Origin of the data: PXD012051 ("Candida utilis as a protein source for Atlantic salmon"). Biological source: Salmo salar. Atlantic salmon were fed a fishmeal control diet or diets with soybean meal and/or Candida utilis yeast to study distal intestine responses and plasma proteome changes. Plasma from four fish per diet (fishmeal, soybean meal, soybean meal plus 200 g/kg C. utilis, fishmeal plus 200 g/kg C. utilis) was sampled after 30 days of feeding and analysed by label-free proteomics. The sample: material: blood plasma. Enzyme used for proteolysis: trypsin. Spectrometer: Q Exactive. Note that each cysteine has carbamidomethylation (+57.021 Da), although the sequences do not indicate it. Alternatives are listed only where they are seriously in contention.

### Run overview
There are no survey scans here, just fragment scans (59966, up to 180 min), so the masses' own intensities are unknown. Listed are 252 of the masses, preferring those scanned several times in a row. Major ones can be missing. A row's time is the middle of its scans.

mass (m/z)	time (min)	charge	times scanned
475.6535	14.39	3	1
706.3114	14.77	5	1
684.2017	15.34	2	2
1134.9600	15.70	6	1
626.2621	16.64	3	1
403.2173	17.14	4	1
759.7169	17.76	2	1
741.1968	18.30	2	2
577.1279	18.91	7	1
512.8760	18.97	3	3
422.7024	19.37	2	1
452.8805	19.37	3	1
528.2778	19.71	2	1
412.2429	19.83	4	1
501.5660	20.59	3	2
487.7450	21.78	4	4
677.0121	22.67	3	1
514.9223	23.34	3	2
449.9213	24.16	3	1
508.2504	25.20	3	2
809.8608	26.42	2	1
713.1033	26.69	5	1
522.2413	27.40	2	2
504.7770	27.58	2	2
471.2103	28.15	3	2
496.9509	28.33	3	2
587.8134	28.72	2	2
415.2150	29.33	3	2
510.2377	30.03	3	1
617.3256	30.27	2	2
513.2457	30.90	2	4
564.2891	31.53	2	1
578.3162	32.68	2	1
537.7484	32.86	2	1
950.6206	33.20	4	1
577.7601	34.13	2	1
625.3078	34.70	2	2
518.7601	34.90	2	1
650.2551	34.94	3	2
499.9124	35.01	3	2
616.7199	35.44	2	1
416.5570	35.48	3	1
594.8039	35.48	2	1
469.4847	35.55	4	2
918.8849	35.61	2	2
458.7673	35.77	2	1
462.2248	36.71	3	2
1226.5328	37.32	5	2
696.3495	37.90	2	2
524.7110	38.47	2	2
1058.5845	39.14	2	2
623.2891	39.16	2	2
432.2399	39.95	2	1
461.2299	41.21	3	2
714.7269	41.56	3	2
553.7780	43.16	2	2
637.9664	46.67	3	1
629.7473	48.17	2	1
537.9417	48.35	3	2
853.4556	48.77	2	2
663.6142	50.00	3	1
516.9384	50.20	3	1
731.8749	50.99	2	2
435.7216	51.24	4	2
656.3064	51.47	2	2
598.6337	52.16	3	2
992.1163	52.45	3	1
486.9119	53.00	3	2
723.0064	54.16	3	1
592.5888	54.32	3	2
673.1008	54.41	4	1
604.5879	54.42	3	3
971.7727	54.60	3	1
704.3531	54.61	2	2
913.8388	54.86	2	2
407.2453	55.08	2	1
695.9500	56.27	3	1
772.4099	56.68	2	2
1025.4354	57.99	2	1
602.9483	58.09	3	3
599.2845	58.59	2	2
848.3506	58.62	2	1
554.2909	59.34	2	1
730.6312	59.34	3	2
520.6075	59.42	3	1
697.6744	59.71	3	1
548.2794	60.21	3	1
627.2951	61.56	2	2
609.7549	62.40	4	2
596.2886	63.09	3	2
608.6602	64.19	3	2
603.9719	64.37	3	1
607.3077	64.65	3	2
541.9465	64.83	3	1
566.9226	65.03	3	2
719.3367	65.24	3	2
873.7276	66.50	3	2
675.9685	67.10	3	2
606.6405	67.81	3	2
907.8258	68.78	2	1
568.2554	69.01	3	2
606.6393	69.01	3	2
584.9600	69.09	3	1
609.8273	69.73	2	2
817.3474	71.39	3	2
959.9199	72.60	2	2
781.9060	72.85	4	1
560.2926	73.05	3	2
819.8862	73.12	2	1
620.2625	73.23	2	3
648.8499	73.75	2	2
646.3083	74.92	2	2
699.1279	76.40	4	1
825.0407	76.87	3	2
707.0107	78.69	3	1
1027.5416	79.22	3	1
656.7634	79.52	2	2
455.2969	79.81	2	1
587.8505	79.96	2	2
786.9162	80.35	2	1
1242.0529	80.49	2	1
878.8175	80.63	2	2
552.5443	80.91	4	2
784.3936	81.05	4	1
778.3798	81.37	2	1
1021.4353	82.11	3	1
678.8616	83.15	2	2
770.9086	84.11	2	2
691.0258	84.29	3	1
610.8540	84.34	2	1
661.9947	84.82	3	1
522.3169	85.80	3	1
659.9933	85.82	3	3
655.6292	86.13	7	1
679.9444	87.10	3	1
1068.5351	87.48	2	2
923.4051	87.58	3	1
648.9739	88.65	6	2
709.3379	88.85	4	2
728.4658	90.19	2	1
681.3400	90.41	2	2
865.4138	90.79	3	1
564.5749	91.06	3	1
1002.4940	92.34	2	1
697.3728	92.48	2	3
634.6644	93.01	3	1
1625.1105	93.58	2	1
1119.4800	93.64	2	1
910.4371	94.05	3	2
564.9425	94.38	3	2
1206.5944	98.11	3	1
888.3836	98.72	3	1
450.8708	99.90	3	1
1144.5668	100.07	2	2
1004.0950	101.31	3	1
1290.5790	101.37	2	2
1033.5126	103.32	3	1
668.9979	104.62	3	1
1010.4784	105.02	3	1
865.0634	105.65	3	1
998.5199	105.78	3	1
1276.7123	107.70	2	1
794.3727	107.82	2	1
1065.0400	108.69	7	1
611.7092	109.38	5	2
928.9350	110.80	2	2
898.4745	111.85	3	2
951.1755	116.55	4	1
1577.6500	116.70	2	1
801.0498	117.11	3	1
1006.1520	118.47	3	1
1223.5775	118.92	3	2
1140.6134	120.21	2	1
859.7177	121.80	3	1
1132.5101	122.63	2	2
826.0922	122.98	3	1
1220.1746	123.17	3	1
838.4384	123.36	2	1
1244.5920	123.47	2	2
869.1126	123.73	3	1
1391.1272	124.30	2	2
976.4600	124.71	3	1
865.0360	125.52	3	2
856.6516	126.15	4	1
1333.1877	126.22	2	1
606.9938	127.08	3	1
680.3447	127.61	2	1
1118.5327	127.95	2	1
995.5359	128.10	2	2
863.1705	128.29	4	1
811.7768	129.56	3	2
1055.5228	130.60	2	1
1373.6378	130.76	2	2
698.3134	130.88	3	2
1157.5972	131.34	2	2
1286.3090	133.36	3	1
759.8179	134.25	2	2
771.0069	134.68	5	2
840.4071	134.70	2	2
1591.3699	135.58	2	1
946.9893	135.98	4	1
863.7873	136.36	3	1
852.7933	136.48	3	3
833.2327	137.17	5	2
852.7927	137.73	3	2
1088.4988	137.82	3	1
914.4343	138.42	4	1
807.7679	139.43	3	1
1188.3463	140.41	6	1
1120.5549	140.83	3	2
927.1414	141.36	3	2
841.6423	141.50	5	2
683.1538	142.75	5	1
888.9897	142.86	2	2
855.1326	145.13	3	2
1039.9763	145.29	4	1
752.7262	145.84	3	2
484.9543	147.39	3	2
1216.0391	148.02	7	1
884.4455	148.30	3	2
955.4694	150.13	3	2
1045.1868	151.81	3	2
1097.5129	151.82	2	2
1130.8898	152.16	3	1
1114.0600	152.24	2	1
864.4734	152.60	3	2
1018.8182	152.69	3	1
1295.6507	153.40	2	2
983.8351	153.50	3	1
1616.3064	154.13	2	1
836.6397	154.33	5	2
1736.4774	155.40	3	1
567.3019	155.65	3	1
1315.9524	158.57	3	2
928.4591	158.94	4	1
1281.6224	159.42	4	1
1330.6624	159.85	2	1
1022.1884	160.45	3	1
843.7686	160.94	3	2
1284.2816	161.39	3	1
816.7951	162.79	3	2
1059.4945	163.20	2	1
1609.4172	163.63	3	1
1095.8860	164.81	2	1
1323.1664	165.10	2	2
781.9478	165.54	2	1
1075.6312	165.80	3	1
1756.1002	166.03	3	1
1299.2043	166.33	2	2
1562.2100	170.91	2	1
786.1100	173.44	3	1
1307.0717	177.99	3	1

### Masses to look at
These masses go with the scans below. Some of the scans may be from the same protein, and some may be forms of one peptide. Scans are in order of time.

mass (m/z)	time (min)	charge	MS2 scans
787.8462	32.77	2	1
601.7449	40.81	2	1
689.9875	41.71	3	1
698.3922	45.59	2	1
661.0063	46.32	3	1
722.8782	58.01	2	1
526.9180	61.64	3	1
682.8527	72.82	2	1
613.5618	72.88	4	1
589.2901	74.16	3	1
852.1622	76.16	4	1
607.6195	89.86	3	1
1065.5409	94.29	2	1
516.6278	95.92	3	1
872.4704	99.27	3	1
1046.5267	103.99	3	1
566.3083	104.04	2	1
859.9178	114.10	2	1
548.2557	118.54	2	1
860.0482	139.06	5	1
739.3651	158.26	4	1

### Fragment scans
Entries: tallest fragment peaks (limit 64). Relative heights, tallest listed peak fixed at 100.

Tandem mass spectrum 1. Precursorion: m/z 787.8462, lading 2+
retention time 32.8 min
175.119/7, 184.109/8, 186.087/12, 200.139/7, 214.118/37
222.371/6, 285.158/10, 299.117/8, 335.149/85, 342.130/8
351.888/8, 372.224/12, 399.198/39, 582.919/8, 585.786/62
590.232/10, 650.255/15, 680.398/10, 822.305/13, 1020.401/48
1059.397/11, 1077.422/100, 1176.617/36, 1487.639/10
Fragment matches:
ion	m/z
y(1) +R	175.119
y(2) +C	335.149
y(5) +EAD	650.255
y(7) +GD	822.305
y(9) +PT	1020.401
y(10) +G	1077.422
b(2) +VN	214.118
b(3) +A	285.158
b(4) +N	399.198
int NA	186.087
Best match: VNANVGPTGDEADCR
Confidence in the match: very strong, 99%
Protein: ferroxidase (f5, A0A1S3NXF1)

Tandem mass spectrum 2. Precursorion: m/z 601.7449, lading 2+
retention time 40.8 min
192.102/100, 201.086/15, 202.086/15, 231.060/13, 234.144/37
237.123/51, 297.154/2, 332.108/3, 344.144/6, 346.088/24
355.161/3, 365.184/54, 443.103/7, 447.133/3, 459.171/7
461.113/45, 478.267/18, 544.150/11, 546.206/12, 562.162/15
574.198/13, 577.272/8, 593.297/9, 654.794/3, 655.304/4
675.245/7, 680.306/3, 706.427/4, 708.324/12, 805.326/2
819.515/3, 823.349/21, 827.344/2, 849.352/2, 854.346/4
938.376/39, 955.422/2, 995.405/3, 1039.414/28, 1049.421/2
Fragment matches:
ion	m/z
y(2) +SK	234.144
y(3) +M	365.184
y(4) +I	478.267
y(5) +D	593.297
y(5)++	297.154
y(6) +D	708.324
y(7) +D	823.349
y(8) +D	938.376
y(9) +T	1039.414
y(7)-H2O	805.326
a(2)	237.123
int DD	231.060
int TDD	332.108
int DDI	344.144
int DDD	346.088
int TDDD	447.133
int DDDI	459.171
int DDDD	461.113
Best match: YTDDDDIMSK
Confidence in the match: very strong, 99%
Protein: ferroxidase (f5, A0A1S3NXF1)

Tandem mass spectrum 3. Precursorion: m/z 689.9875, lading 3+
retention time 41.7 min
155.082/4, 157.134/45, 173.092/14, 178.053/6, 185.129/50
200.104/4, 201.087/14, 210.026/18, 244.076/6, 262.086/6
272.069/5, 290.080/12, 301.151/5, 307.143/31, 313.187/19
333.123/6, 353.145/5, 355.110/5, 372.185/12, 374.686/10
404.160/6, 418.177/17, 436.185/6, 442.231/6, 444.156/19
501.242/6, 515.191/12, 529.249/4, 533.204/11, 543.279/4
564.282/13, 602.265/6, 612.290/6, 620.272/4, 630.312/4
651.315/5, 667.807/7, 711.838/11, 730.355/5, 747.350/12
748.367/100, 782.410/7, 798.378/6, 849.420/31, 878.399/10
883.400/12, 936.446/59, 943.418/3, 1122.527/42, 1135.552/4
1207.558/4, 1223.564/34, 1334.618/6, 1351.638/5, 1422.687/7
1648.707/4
Fragment matches:
ion	m/z
y(2) +CK	307.143
y(3) +E	436.185
y(4) +K	564.282
y(5) +S	651.315
y(6) +P	748.367
y(6)++	374.686
y(7) +T	849.420
y(8) +S	936.446
y(9) +W	1122.527
y(10) +T	1223.564
y(10)++	612.290
y(11) +Q	1351.638
y(12)++ +A	711.838
y(13)++ +A	747.350
b(2) +IA	185.129
y(3)-H2O	418.177
y(6)-H2O	730.355
y(11)-NH3	1334.618
y(11)-NH3++	667.807
a(2)	157.134
int TA-H2O	155.082
int TA	173.092
int AQ	200.104
int AE	201.087
int CT-H2O	244.076
int CT	262.086
int EC-H2O	272.069
int EC	290.080
int AQT	301.151
int PSK	313.187
int CTA	333.123
int TAAQ	372.185
int CTAA	404.160
int PSKE	442.231
int PSKEC	602.265
Best match: IAECTAAQTWSTPSKECK
Confidence in the match: very strong, 99%
Protein: Complement component C7 (CO7, B5X0R1)

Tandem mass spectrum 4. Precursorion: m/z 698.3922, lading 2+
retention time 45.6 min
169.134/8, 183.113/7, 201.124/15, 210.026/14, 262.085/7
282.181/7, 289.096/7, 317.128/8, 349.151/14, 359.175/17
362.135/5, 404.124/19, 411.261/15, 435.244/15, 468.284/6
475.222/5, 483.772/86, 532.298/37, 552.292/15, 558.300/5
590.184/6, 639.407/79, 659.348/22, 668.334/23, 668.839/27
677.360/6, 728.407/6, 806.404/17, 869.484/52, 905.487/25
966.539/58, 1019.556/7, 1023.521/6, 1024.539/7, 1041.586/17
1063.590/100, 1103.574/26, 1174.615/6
Fragment matches:
ion	m/z
y(5)	558.300
y(6) +T	659.348
y(8) +PI	869.484
y(8)++	435.244
y(9) +P	966.539
y(9)++	483.772
y(10) +P	1063.590
y(10)++	532.298
Best match: GFKPPPITGQTPR
Confidence in the match: strong, 90%
Protein: ferroxidase (f5, A0A1S3NXF1)

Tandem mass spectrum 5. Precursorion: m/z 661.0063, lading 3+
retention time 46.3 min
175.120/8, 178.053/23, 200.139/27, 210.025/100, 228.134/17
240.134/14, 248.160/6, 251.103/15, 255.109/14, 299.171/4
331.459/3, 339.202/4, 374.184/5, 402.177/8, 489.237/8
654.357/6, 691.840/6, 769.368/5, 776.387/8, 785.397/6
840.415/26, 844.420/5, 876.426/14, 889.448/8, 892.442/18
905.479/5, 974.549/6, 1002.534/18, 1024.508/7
Fragment matches:
ion	m/z
y(2) +TK	248.160
y(7)	769.368
y(8) +A	840.415
y(9)++ +H	489.237
y(16)++	876.426
b(2) +NL	228.134
b(3) +A	299.171
b(8)	889.448
b(9) +L	1002.534
b(13)++	691.840
b(7)-NH3	785.397
b(15)-NH3++	776.387
a(2)	200.139
int YS	251.103
Best match: NLASRPYSLHAN[+0.9840]GVSYTK picked at isotope +2
Confidence in the match: strong, 85%
Protein: ferroxidase (f5, A0A1S3NXF1)

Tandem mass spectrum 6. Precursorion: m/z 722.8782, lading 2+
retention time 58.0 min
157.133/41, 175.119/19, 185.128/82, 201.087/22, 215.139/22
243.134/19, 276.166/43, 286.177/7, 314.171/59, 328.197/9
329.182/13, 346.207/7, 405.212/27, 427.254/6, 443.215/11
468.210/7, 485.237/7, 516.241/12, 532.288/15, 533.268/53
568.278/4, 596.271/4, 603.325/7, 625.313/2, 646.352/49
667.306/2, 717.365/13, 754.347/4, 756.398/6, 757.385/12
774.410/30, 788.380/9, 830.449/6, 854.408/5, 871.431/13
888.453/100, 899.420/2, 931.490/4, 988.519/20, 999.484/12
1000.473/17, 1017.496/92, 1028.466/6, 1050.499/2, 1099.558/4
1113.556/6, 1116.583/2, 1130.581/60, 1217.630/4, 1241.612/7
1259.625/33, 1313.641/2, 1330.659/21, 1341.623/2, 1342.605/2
Fragment matches:
ion	m/z
y(1) +R	175.119
y(2) +T	276.166
y(3) +E	405.212
y(4) +Q	533.268
y(5) +L	646.352
y(6) +Q	774.410
y(7) +N	888.453
y(8) +E	1017.496
y(9) +L	1130.581
y(10) +E	1259.625
y(11) +A	1330.659
b(2) +IA	185.128
b(3) +E	314.171
b(4) +L	427.254
y(4)-NH3	516.241
y(6)-H2O	756.398
y(6)-NH3	757.385
y(7)-NH3	871.431
y(8)-H2O	999.484
y(8)-NH3	1000.473
y(9)-NH3	1113.556
y(10)-H2O	1241.612
y(11)-NH3	1313.641
a(2)	157.133
a(3)	286.177
int AE	201.087
int EL-CO	215.139
int EL	243.134
int AELE	443.215
int LENQ	485.237
Best match: IAELENQLQETR picked at isotope +1
Confidence in the match: strong, 90%
Protein: Leucine-rich repeat-containing protein DDB_G0290503 isoform X1 (LOC106569441, A0ABM3CUI0)

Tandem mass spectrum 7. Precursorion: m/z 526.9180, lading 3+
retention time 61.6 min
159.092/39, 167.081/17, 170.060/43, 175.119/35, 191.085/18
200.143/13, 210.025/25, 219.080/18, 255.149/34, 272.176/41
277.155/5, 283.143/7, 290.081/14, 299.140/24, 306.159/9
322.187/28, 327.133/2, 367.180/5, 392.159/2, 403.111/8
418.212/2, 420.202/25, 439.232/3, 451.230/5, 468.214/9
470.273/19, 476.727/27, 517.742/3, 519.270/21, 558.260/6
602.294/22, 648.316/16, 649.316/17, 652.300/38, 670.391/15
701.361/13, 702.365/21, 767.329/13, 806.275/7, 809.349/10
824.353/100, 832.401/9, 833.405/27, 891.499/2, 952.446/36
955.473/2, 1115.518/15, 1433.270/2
Fragment matches:
ion	m/z
y(1) +R	175.119
y(2) +F	322.187
y(3) +E	451.230
y(4)++ +N	283.143
y(5) +S	652.300
y(6) +D	767.329
y(7) +G	824.353
y(8) +K	952.446
y(8)++	476.727
y(9) +Y	1115.518
y(9)++	558.260
y(8)-NH3++	468.214
a(2)	272.176
int IY	277.155
int YY-CO	299.140
int YY	327.133
imm. W	159.092
Best match: WIYYKGDSNEFR picked at isotope +1
Confidence in the match: very strong, 99%
Protein: ferroxidase (f5, A0A1S3NXF1)

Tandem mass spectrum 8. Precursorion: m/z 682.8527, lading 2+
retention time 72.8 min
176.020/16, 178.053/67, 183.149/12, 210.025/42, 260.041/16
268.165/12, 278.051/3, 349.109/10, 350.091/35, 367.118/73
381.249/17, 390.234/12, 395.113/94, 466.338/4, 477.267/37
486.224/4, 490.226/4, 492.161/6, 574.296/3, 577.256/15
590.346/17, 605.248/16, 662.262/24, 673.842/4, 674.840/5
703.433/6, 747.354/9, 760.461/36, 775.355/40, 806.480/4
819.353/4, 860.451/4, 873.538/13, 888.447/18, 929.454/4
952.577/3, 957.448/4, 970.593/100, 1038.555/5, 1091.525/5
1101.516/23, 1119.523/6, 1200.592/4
Fragment matches:
ion	m/z
y(4)	390.234
y(5) +S	477.267
y(6) +I	590.346
y(7) +L	703.433
y(8) +G	760.461
y(9) +L	873.538
y(10) +P	970.593
b(3) +CN[-17.0265]H	395.113
b(4) +P	492.161
b(5) +L	605.248
b(6) +G	662.262
b(7) +L	775.355
b(8) +I	888.447
b(11) +SGS	1119.523
y(10)-H2O	952.577
b(11)-H2O	1101.516
b(12)-H2O	1200.592
a(3)	367.118
a(5)	577.256
a(7)	747.354
a(11)	1091.525
prec-H2O++	673.842
int PLG	268.165
int PLGL	381.249
Best match: CN[-17.0265]HPLGLISGSVK
Confidence in the match: moderate, 75%
Protein: ferroxidase (f5, A0A1S3NXF1), if the peptide is right

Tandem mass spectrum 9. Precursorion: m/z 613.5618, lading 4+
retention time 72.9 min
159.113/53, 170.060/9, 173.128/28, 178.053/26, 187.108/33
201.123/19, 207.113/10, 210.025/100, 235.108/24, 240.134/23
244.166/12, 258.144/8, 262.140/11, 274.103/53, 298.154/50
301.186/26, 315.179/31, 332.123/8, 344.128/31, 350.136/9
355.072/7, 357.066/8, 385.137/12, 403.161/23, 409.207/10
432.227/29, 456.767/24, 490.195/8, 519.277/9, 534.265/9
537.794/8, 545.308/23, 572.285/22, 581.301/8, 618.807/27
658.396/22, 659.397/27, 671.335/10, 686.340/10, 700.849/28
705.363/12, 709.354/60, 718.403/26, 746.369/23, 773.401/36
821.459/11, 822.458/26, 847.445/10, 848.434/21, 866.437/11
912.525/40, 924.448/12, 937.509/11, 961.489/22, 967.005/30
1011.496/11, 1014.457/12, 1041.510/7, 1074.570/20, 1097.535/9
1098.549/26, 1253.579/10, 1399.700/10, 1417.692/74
Fragment matches:
ion	m/z
y(4)	519.277
y(6) +AK	718.403
y(7) +E	847.445
y(8) +N	961.489
y(9) +I	1074.570
y(9)++	537.794
y(12) +PMD	1417.692
y(12)++	709.354
y(13)++ +K	773.401
y(14)++ +W	866.437
y(18)++	1097.535
b(2) +VS	187.108
b(3) +A	258.144
y(5)-H2O++	315.179
y(12)-H2O	1399.700
y(12)-NH3++	700.849
b(3)-H2O	240.134
a(2)	159.113
int SAD	274.103
int DFS-H2O	332.123
int PMD	344.128
int DFS	350.136
int FSIW	534.265
Best match: VSADFSIWKPMDINEAKDKEK
Confidence in the match: very strong, 99%
Protein: ferroxidase (f5, A0A1S3NXF1)
Likely co-fragmented peptide: EGTDYLIMGPK, charge 2, m/z 612.30; its peaks: y(2) 244.166, y(3) 301.186, y(4) 432.227, y(5) 545.308, y(6) 658.396, y(7) 821.459

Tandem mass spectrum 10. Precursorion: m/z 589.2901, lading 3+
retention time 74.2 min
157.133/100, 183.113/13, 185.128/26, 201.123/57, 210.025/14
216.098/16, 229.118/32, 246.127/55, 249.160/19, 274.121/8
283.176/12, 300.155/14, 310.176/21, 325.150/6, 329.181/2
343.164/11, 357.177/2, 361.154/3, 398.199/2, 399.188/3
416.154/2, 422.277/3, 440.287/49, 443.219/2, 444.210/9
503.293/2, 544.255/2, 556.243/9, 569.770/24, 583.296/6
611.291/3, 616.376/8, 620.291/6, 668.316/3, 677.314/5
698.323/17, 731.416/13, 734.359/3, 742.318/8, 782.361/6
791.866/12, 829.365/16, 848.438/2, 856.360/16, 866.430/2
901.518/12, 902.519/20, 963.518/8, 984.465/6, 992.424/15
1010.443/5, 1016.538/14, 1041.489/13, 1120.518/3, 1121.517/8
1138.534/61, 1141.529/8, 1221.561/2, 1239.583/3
Fragment matches:
ion	m/z
y(2) +YK	310.176
y(4) +DM	556.243
y(5) +W	742.318
y(6) +N	856.360
y(7) +K	984.465
y(8) +G	1041.489
y(9) +P	1138.534
y(9)++	569.770
y(10) +T	1239.583
y(10)++	620.291
y(11)++ +N	677.314
b(2) +AL	185.128
b(3) +D	300.155
y(9)-H2O	1120.518
y(9)-NH3	1121.517
y(10)-H2O	1221.561
y(10)-H2O++	611.291
y(11)-H2O++	668.316
y(13)-H2O++	782.361
a(2)	157.133
int LD-CO	201.123
int NT	216.098
int LD	229.118
int PGK	283.176
int LNT	329.181
int DLN	343.164
int NWD	416.154
int DLNT	444.210
int PGKNW	583.296
int PGKNWD	698.323
Best match: ALDLNTPGKNWDMYK
Confidence in the match: very strong, 99%
Protein: Complement component C7 (CO7, B5X0R1)

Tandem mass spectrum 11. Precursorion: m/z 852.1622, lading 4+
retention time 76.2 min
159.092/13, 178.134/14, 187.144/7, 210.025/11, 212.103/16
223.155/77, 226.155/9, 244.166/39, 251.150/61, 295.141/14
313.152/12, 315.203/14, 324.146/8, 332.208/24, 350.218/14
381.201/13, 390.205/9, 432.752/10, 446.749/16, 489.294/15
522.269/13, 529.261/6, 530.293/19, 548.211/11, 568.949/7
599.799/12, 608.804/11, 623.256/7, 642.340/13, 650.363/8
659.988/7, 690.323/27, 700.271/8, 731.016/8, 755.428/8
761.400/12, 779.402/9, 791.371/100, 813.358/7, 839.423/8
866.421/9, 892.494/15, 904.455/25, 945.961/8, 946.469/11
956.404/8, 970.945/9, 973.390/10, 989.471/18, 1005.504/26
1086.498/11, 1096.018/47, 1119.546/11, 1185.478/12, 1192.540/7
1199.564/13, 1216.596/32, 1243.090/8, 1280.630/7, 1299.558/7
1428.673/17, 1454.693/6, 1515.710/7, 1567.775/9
Fragment matches:
ion	m/z
y(2) +PK	244.166
y(3) +A	315.203
y(5) +SQ	530.293
y(6) +C	690.323
y(7) +T	791.371
y(8) +I	904.455
y(9) +T	1005.504
y(10) +N	1119.546
y(11) +P	1216.596
y(11)++	608.804
y(13) +PD	1428.673
y(14) +S	1515.710
b(2) +HI	251.150
b(3) +V	350.218
b(5) +GD	522.269
b(6) +K	650.363
b(7) +E	779.402
b(7)++	390.205
b(8) +I	892.494
b(8)++	446.749
b(11) +ICD	1280.630
b(13) +SS	1454.693
b(14) +L	1567.775
b(15)+++ +H	568.949
b(16)++ +W	945.961
b(17)++ +S	989.471
b(17)+++	659.988
y(2)-H2O	226.155
y(11)-NH3	1199.564
y(11)-H2O++	599.799
b(3)-H2O	332.208
b(7)-H2O	761.400
b(7)-H2O++	381.201
a(2)	223.155
int PN	212.103
int PNT-H2O	295.141
int PNT	313.152
int HW	324.146
imm. W	159.092
b(16)++ M+1	946.469
Best match: HIVGDKEIICDSSLHWSPDPNTITCSQAPK
Confidence in the match: very strong, 99%
Protein: Complement component C7 (CO7, B5X0R1)

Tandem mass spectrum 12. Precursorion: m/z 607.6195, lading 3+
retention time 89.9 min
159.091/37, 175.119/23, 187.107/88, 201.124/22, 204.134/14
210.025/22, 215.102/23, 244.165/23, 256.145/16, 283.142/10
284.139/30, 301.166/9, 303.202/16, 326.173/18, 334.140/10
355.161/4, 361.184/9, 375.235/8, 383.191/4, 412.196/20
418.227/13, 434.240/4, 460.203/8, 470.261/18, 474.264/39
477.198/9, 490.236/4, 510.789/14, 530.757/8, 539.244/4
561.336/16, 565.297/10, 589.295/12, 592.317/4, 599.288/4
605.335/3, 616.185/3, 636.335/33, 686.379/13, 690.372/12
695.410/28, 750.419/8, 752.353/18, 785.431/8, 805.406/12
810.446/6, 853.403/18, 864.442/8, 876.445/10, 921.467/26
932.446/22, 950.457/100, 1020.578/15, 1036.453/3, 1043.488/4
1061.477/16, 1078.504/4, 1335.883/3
Fragment matches:
ion	m/z
y(1) +R	175.119
y(3) +GE	361.184
y(4) +I	474.264
y(5) +D	589.295
y(6) +Y	752.353
y(7) +T	853.403
y(8) +P	950.457
y(9) +Q	1078.504
b(2) +DV	215.102
b(5) +TGS	460.203
y(8)-H2O	932.446
y(9)-NH3	1061.477
y(9)-H2O++	530.757
b(4)-H2O	355.161
b(6)-H2O	539.244
a(2)	187.107
int VT	201.124
int PW-CO	256.145
int PW	284.139
int PWQ	412.196
int PTYD	477.198
imm. W	159.091
Best match: DVTGSPWQPTYDIGER
Confidence in the match: very strong, 99%
Protein: Complement component C7 (CO7, B5X0R1)

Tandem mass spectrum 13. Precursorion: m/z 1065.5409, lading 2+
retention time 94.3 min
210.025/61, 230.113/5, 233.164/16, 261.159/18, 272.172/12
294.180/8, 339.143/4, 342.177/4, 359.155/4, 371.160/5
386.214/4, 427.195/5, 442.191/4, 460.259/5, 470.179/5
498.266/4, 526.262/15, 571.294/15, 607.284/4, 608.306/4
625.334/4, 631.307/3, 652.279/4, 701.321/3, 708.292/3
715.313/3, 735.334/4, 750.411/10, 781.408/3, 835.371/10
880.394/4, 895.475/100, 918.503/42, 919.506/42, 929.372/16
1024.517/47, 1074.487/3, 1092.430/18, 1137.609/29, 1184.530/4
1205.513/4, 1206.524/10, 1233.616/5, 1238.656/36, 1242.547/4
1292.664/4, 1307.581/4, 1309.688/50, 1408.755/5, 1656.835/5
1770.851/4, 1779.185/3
Fragment matches:
ion	m/z
y(2) +PR	272.172
y(3) +N	386.214
y(5) +NA	571.294
y(8) +PNI	895.475
y(9) +E	1024.517
y(10) +L	1137.609
y(11) +T	1238.656
y(12) +A	1309.688
y(13) +V	1408.755
y(16) +DSC	1770.851
b(2) +IF	261.159
y(12)-NH3	1292.664
a(2)	233.164
int NIN	342.177
Best match: IFVDSCVATLEPNINANPR
Confidence in the match: very strong, 99%
Protein: Zona pellucida sperm-binding protein 3 (LOC100380781, A0A1S3KPB9)

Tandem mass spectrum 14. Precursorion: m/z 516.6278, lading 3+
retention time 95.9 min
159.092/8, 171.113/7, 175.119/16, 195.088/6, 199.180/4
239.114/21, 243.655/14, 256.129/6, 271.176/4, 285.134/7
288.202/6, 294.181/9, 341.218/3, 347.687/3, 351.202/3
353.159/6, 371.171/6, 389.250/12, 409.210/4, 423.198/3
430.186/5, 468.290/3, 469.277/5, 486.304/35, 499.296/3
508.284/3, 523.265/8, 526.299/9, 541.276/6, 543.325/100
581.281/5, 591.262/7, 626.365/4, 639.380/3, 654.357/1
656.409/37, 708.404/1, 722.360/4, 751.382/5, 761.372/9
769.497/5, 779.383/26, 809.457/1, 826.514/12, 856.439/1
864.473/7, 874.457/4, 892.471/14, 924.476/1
Fragment matches:
ion	m/z
y(1) +R	175.119
y(2) +I	288.202
y(3) +T	389.250
y(4) +P	486.304
y(4)++	243.655
y(5) +G	543.325
y(6) +L	656.409
y(7) +L	769.497
y(8) +G	826.514
b(2) +TH	239.114
b(4) +PS	423.198
b(6) +WL	722.360
b(7) +G	779.383
b(8) +L	892.471
y(2)-NH3	271.176
y(4)-H2O	468.290
y(4)-NH3	469.277
y(5)-NH3	526.299
y(6)-NH3	639.380
b(5)-H2O	591.262
b(7)-H2O	761.372
b(8)-H2O	874.457
a(8)	864.473
int LG	171.113
int GPT	256.129
int GLLG	341.218
int PSW-H2O	353.159
int PSW	371.171
int PSWLG	541.276
int PSWLGL	654.357
imm. W	159.092
Best match: THPSWLGLLGPTIR
Confidence in the match: very strong, 99%
Protein: ferroxidase (f5, A0A1S3NXF1)

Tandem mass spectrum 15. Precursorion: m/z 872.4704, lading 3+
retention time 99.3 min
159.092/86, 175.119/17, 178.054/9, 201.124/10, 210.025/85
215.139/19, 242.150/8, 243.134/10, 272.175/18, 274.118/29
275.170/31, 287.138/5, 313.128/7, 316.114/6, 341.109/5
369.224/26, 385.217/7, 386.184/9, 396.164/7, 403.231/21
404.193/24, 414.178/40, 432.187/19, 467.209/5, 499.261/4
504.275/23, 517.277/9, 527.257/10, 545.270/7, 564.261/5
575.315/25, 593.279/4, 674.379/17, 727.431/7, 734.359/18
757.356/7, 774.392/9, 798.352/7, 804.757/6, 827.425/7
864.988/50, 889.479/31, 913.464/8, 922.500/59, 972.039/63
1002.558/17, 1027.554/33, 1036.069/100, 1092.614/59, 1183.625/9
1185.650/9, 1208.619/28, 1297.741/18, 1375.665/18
Fragment matches:
ion	m/z
y(3) +GAK	275.170
y(4) +Q	403.231
y(5) +T	504.275
y(6) +A	575.315
y(7) +V	674.379
y(9) +SQ	889.479
y(10) +I	1002.558
y(13) +PVV	1297.741
y(14)++ +R	727.431
y(16)++ +FQ	864.988
y(17)++ +D	922.500
y(18)++ +V	972.039
y(19)++ +Q	1036.069
y(20)++ +I	1092.614
y(21)++ +W	1185.650
b(4)	432.187
b(5) +I	545.270
y(2)-NH3	201.124
y(4)-H2O	385.217
y(19)-NH3++	1027.554
b(4)-H2O	414.178
b(5)-H2O	527.257
a(4)	404.193
a(5)	517.277
int IQ	242.150
int SW	274.118
imm. W	159.092
Best match: TGSWIQVDFQRPVVISQVATQGAK
Confidence in the match: very strong, 99%
Protein: ferroxidase (f5, A0A1S3NXF1)

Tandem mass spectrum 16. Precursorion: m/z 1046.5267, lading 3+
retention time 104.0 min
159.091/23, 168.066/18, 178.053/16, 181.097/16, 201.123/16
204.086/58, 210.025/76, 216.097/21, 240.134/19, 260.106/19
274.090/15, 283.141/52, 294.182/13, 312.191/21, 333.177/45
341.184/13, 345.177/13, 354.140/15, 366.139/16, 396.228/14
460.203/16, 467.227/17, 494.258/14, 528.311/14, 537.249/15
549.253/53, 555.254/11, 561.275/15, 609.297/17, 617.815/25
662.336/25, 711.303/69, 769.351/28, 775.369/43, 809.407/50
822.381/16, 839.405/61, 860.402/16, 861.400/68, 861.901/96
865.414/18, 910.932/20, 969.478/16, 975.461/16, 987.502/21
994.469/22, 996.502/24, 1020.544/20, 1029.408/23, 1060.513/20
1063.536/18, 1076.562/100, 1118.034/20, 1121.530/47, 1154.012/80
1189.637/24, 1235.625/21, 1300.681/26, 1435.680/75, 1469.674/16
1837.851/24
Fragment matches:
ion	m/z
y(3) +KDA	333.177
y(5) +SE	549.253
y(6) +I	662.336
y(7) +F	809.407
y(10) +GPI	1076.562
y(11) +L	1189.637
b(6)	711.303
b(7) +K	839.405
b(10) +PAN	1121.530
b(10)++	561.275
b(11)++ +I	617.815
b(13)++ +WE	775.369
b(15)++ +GD	861.400
b(16)++ +V	910.932
y(12)-NH3	1300.681
b(7)-NH3	822.381
b(11)-NH3++	609.297
int PAN	283.141
int SEK	345.177
int SEKD	460.203
imm. W	159.091
b(15)++ M+1	861.901
Best match: DTTQHQKPANIWEGDVQLGPIFISEKDA
Confidence in the match: strong, 90%
Protein: Zona pellucida sperm-binding protein 3 (LOC100380781, A0A1S3KPB9)

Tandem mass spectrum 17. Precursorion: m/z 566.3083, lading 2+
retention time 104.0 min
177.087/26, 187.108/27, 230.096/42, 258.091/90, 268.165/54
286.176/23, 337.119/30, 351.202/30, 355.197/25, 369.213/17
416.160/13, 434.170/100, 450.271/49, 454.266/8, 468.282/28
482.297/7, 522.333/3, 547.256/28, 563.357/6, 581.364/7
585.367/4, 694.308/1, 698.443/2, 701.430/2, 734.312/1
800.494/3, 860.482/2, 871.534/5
Fragment matches:
ion	m/z
y(2) +SA	177.087
y(3) +C	337.119
y(4) +P	434.170
y(5) +L	547.256
b(2) +VS	187.108
b(3) +V	286.176
b(6) +VSI	585.367
b(7) +L	698.443
y(4)-H2O	416.160
b(3)-H2O	268.165
b(5)-H2O	454.266
int PC-CO	230.096
int PC	258.091
Best match: VSVVSILPCSA
Confidence in the match: very strong, 99%
Protein: Complement component C7 (CO7, B5X0R1)

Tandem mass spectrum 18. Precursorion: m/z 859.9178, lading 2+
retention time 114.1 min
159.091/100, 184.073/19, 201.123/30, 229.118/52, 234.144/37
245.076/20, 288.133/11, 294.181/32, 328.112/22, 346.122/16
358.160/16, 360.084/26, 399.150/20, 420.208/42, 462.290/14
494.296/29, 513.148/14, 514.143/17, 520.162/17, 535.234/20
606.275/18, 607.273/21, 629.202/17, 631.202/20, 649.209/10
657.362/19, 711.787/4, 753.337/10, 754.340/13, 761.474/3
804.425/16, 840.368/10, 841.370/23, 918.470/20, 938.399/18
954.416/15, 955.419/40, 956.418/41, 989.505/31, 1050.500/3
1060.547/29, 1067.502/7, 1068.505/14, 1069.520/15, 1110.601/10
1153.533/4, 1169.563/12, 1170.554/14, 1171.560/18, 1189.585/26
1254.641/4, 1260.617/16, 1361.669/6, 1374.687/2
Fragment matches:
ion	m/z
y(2) +FK	294.181
y(4) +SI	494.296
y(5) +Y	657.362
y(6) +F	804.425
y(7) +N	918.470
y(8) +A	989.505
y(9) +A	1060.547
y(10) +E	1189.585
y(11) +A	1260.617
y(12) +T	1361.669
b(2) +LD	229.118
b(3) +E	358.160
a(2)	201.123
int DET-H2O	328.112
int DET	346.122
Best match: LDETAEAANFYSIFK
Confidence in the match: very strong, 99%
Protein: Ependymin (EPD, B9ELZ0)

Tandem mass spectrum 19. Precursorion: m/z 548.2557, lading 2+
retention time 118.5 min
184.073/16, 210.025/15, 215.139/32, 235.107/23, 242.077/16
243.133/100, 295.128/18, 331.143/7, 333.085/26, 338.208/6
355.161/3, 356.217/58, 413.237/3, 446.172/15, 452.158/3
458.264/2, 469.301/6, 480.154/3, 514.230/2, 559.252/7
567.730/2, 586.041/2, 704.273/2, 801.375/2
Fragment matches:
ion	m/z
y(2) +FE	295.128
b(2) +IE	243.133
b(3) +L	356.217
b(4) +L	469.301
b(7) +GCD	801.375
b(3)-H2O	338.208
a(2)	215.139
int LGC	331.143
int GCD	333.085
int ELLG	413.237
int LGCD	446.172
int GCDF	480.154
Best match: IELLGCDFE
Confidence in the match: very strong, 99%
Protein: ferroxidase (f5, A0A1S3NXF1)

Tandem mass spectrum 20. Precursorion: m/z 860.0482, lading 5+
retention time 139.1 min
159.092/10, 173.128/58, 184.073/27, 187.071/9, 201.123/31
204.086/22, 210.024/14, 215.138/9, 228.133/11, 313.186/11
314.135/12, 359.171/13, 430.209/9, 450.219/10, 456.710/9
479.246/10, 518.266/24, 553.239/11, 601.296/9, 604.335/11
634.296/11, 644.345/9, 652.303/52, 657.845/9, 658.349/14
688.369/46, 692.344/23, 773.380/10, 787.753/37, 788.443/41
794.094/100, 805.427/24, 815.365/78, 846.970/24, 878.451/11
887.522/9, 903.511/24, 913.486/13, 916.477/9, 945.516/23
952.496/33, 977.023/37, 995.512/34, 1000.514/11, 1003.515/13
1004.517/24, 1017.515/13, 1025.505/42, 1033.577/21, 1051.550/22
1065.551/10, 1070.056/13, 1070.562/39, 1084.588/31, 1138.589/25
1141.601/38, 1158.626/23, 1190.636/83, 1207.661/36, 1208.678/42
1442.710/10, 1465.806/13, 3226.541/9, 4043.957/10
Fragment matches:
ion	m/z
y(4)	518.266
y(6) +GL	688.369
y(8) +EV	916.477
y(9) +S	1003.515
y(19)++	1070.056
b(5)	553.239
b(6) +V	652.303
b(7) +Y	815.365
b(8)++ +P	456.710
b(9) +L	1025.505
b(10) +L	1138.589
b(6)-H2O	634.296
int PSK	313.186
int PGGF	359.171
int PGGFA	430.209
imm. W	159.092
y(9) M+1	1004.517
y(19)++ M+1	1070.562
Best match: DHTQAVYPLLPGGFATLEMLPSKPGLWQLESEVGLSQQR picked at isotope +3
Confidence in the match: strong, 85%
Protein: ferroxidase (f5, A0A1S3NXF1)

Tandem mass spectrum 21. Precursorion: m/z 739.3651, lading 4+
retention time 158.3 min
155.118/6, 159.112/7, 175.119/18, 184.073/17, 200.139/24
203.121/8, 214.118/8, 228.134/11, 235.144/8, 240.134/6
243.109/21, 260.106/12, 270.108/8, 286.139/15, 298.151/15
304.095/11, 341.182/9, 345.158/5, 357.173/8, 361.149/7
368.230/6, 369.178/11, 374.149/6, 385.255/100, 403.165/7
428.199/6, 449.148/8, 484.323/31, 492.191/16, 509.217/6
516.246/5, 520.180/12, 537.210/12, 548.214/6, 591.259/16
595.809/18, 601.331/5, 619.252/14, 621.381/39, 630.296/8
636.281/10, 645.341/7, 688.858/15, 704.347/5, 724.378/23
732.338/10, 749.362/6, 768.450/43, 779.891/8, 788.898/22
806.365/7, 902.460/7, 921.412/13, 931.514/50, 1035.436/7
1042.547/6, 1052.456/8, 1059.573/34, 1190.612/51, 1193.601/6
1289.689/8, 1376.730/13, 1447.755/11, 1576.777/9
Fragment matches:
ion	m/z
y(1) +R	175.119
y(3) +PL	385.255
y(4) +V	484.323
y(5) +H	621.381
y(6) +F	768.450
y(7) +Y	931.514
y(8) +Q	1059.573
y(9) +M	1190.612
y(9)++	595.809
y(10) +V	1289.689
y(10)++	645.341
y(11)++ +S	688.858
y(12) +A	1447.755
y(12)++	724.378
y(13) +E	1576.777
y(13)++	788.898
y(15)++ +NI	902.460
b(3) +AGN	243.109
b(4) +M	374.149
b(5) +Y	537.210
b(6) +V	636.281
b(7) +L	749.362
b(9) +GD	921.412
b(10) +M	1052.456
y(3)-NH3	368.230
y(8)-NH3	1042.547
y(13)-H2O++	779.891
b(5)-NH3	520.180
b(6)-NH3	619.252
b(7)-NH3	732.338
b(10)-NH3	1035.436
a(5)	509.217
int NI-CO	200.139
int VN	214.118
int NI	228.134
int MQ	260.106
int LGD	286.139
int GDM	304.095
int MVN	345.158
int NIE	357.173
int GDMV	403.165
Best match: AGNMYVLGDMVNIEASVMQYFHVPLR
Confidence in the match: very strong, 99%
Protein: Zona pellucida sperm-binding protein 3 (LOC100380781, A0A1S3KPB9)

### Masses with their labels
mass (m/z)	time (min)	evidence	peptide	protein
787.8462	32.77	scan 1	VNANVGPTGDEADCR	ferroxidase (A0A1S3NXF1)
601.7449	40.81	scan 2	YTDDDDIMSK	ferroxidase (A0A1S3NXF1)
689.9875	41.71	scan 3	IAECTAAQTWSTPSKECK	CO7
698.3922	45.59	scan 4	GFKPPPITGQTPR	ferroxidase (A0A1S3NXF1)
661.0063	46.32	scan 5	NLASRPYSLHAN[+0.9840]GVSYTK picked at isotope +2	ferroxidase (A0A1S3NXF1)
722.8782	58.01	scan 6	IAELENQLQETR picked at isotope +1	Leucine-rich repeat-containing protein DDB_G0290503 isoform X1 (A0ABM3CUI0)
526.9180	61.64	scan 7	WIYYKGDSNEFR picked at isotope +1	ferroxidase (A0A1S3NXF1)
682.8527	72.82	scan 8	CN[-17.0265]HPLGLISGSVK (uncertain)	ferroxidase (A0A1S3NXF1), if the peptide is right
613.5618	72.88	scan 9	VSADFSIWKPMDINEAKDKEK	ferroxidase (A0A1S3NXF1)
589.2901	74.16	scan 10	ALDLNTPGKNWDMYK	CO7
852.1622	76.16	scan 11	HIVGDKEIICDSSLHWSPDPNTITCSQAPK	CO7
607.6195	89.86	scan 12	DVTGSPWQPTYDIGER	CO7
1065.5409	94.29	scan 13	IFVDSCVATLEPNINANPR	Zona pellucida sperm-binding protein 3 (A0A1S3KPB9)
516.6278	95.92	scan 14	THPSWLGLLGPTIR	ferroxidase (A0A1S3NXF1)
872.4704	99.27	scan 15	TGSWIQVDFQRPVVISQVATQGAK	ferroxidase (A0A1S3NXF1)
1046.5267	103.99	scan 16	DTTQHQKPANIWEGDVQLGPIFISEKDA	Zona pellucida sperm-binding protein 3 (A0A1S3KPB9)
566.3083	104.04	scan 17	VSVVSILPCSA	CO7
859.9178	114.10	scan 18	LDETAEAANFYSIFK	EPD
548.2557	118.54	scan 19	IELLGCDFE	ferroxidase (A0A1S3NXF1)
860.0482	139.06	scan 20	DHTQAVYPLLPGGFATLEMLPSKPGLWQLESEVGLSQQR picked at isotope +3	ferroxidase (A0A1S3NXF1)
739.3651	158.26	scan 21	AGNMYVLGDMVNIEASVMQYFHVPLR	Zona pellucida sperm-binding protein 3 (A0A1S3KPB9)

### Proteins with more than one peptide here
- Scans 1, 2, 4, 5, 7, 9, 14, 15, 19 and 20: 10 peptides of ferroxidase (f5, A0A1S3NXF1). These scans cover residues 115-128, 748-768, 1302-1314, 1485-1502, 1535-1549, 1682-1720, 1779-1802, 1824-1835, 1987-1996 and 2036-2044 of its 2044 residues. Scan 8 may belong here too.
- Scans 3, 10, 11, 12 and 17: 5 peptides of Complement component C7 (CO7, B5X0R1). These scans cover residues 387-401, 608-625, 637-652, 662-691 and 835-845 of its 845 residues.
- Scans 13, 16 and 21: 3 peptides of Zona pellucida sperm-binding protein 3 (LOC100380781, A0A1S3KPB9). These scans cover residues 243-287 and 410-437 of its 437 residues.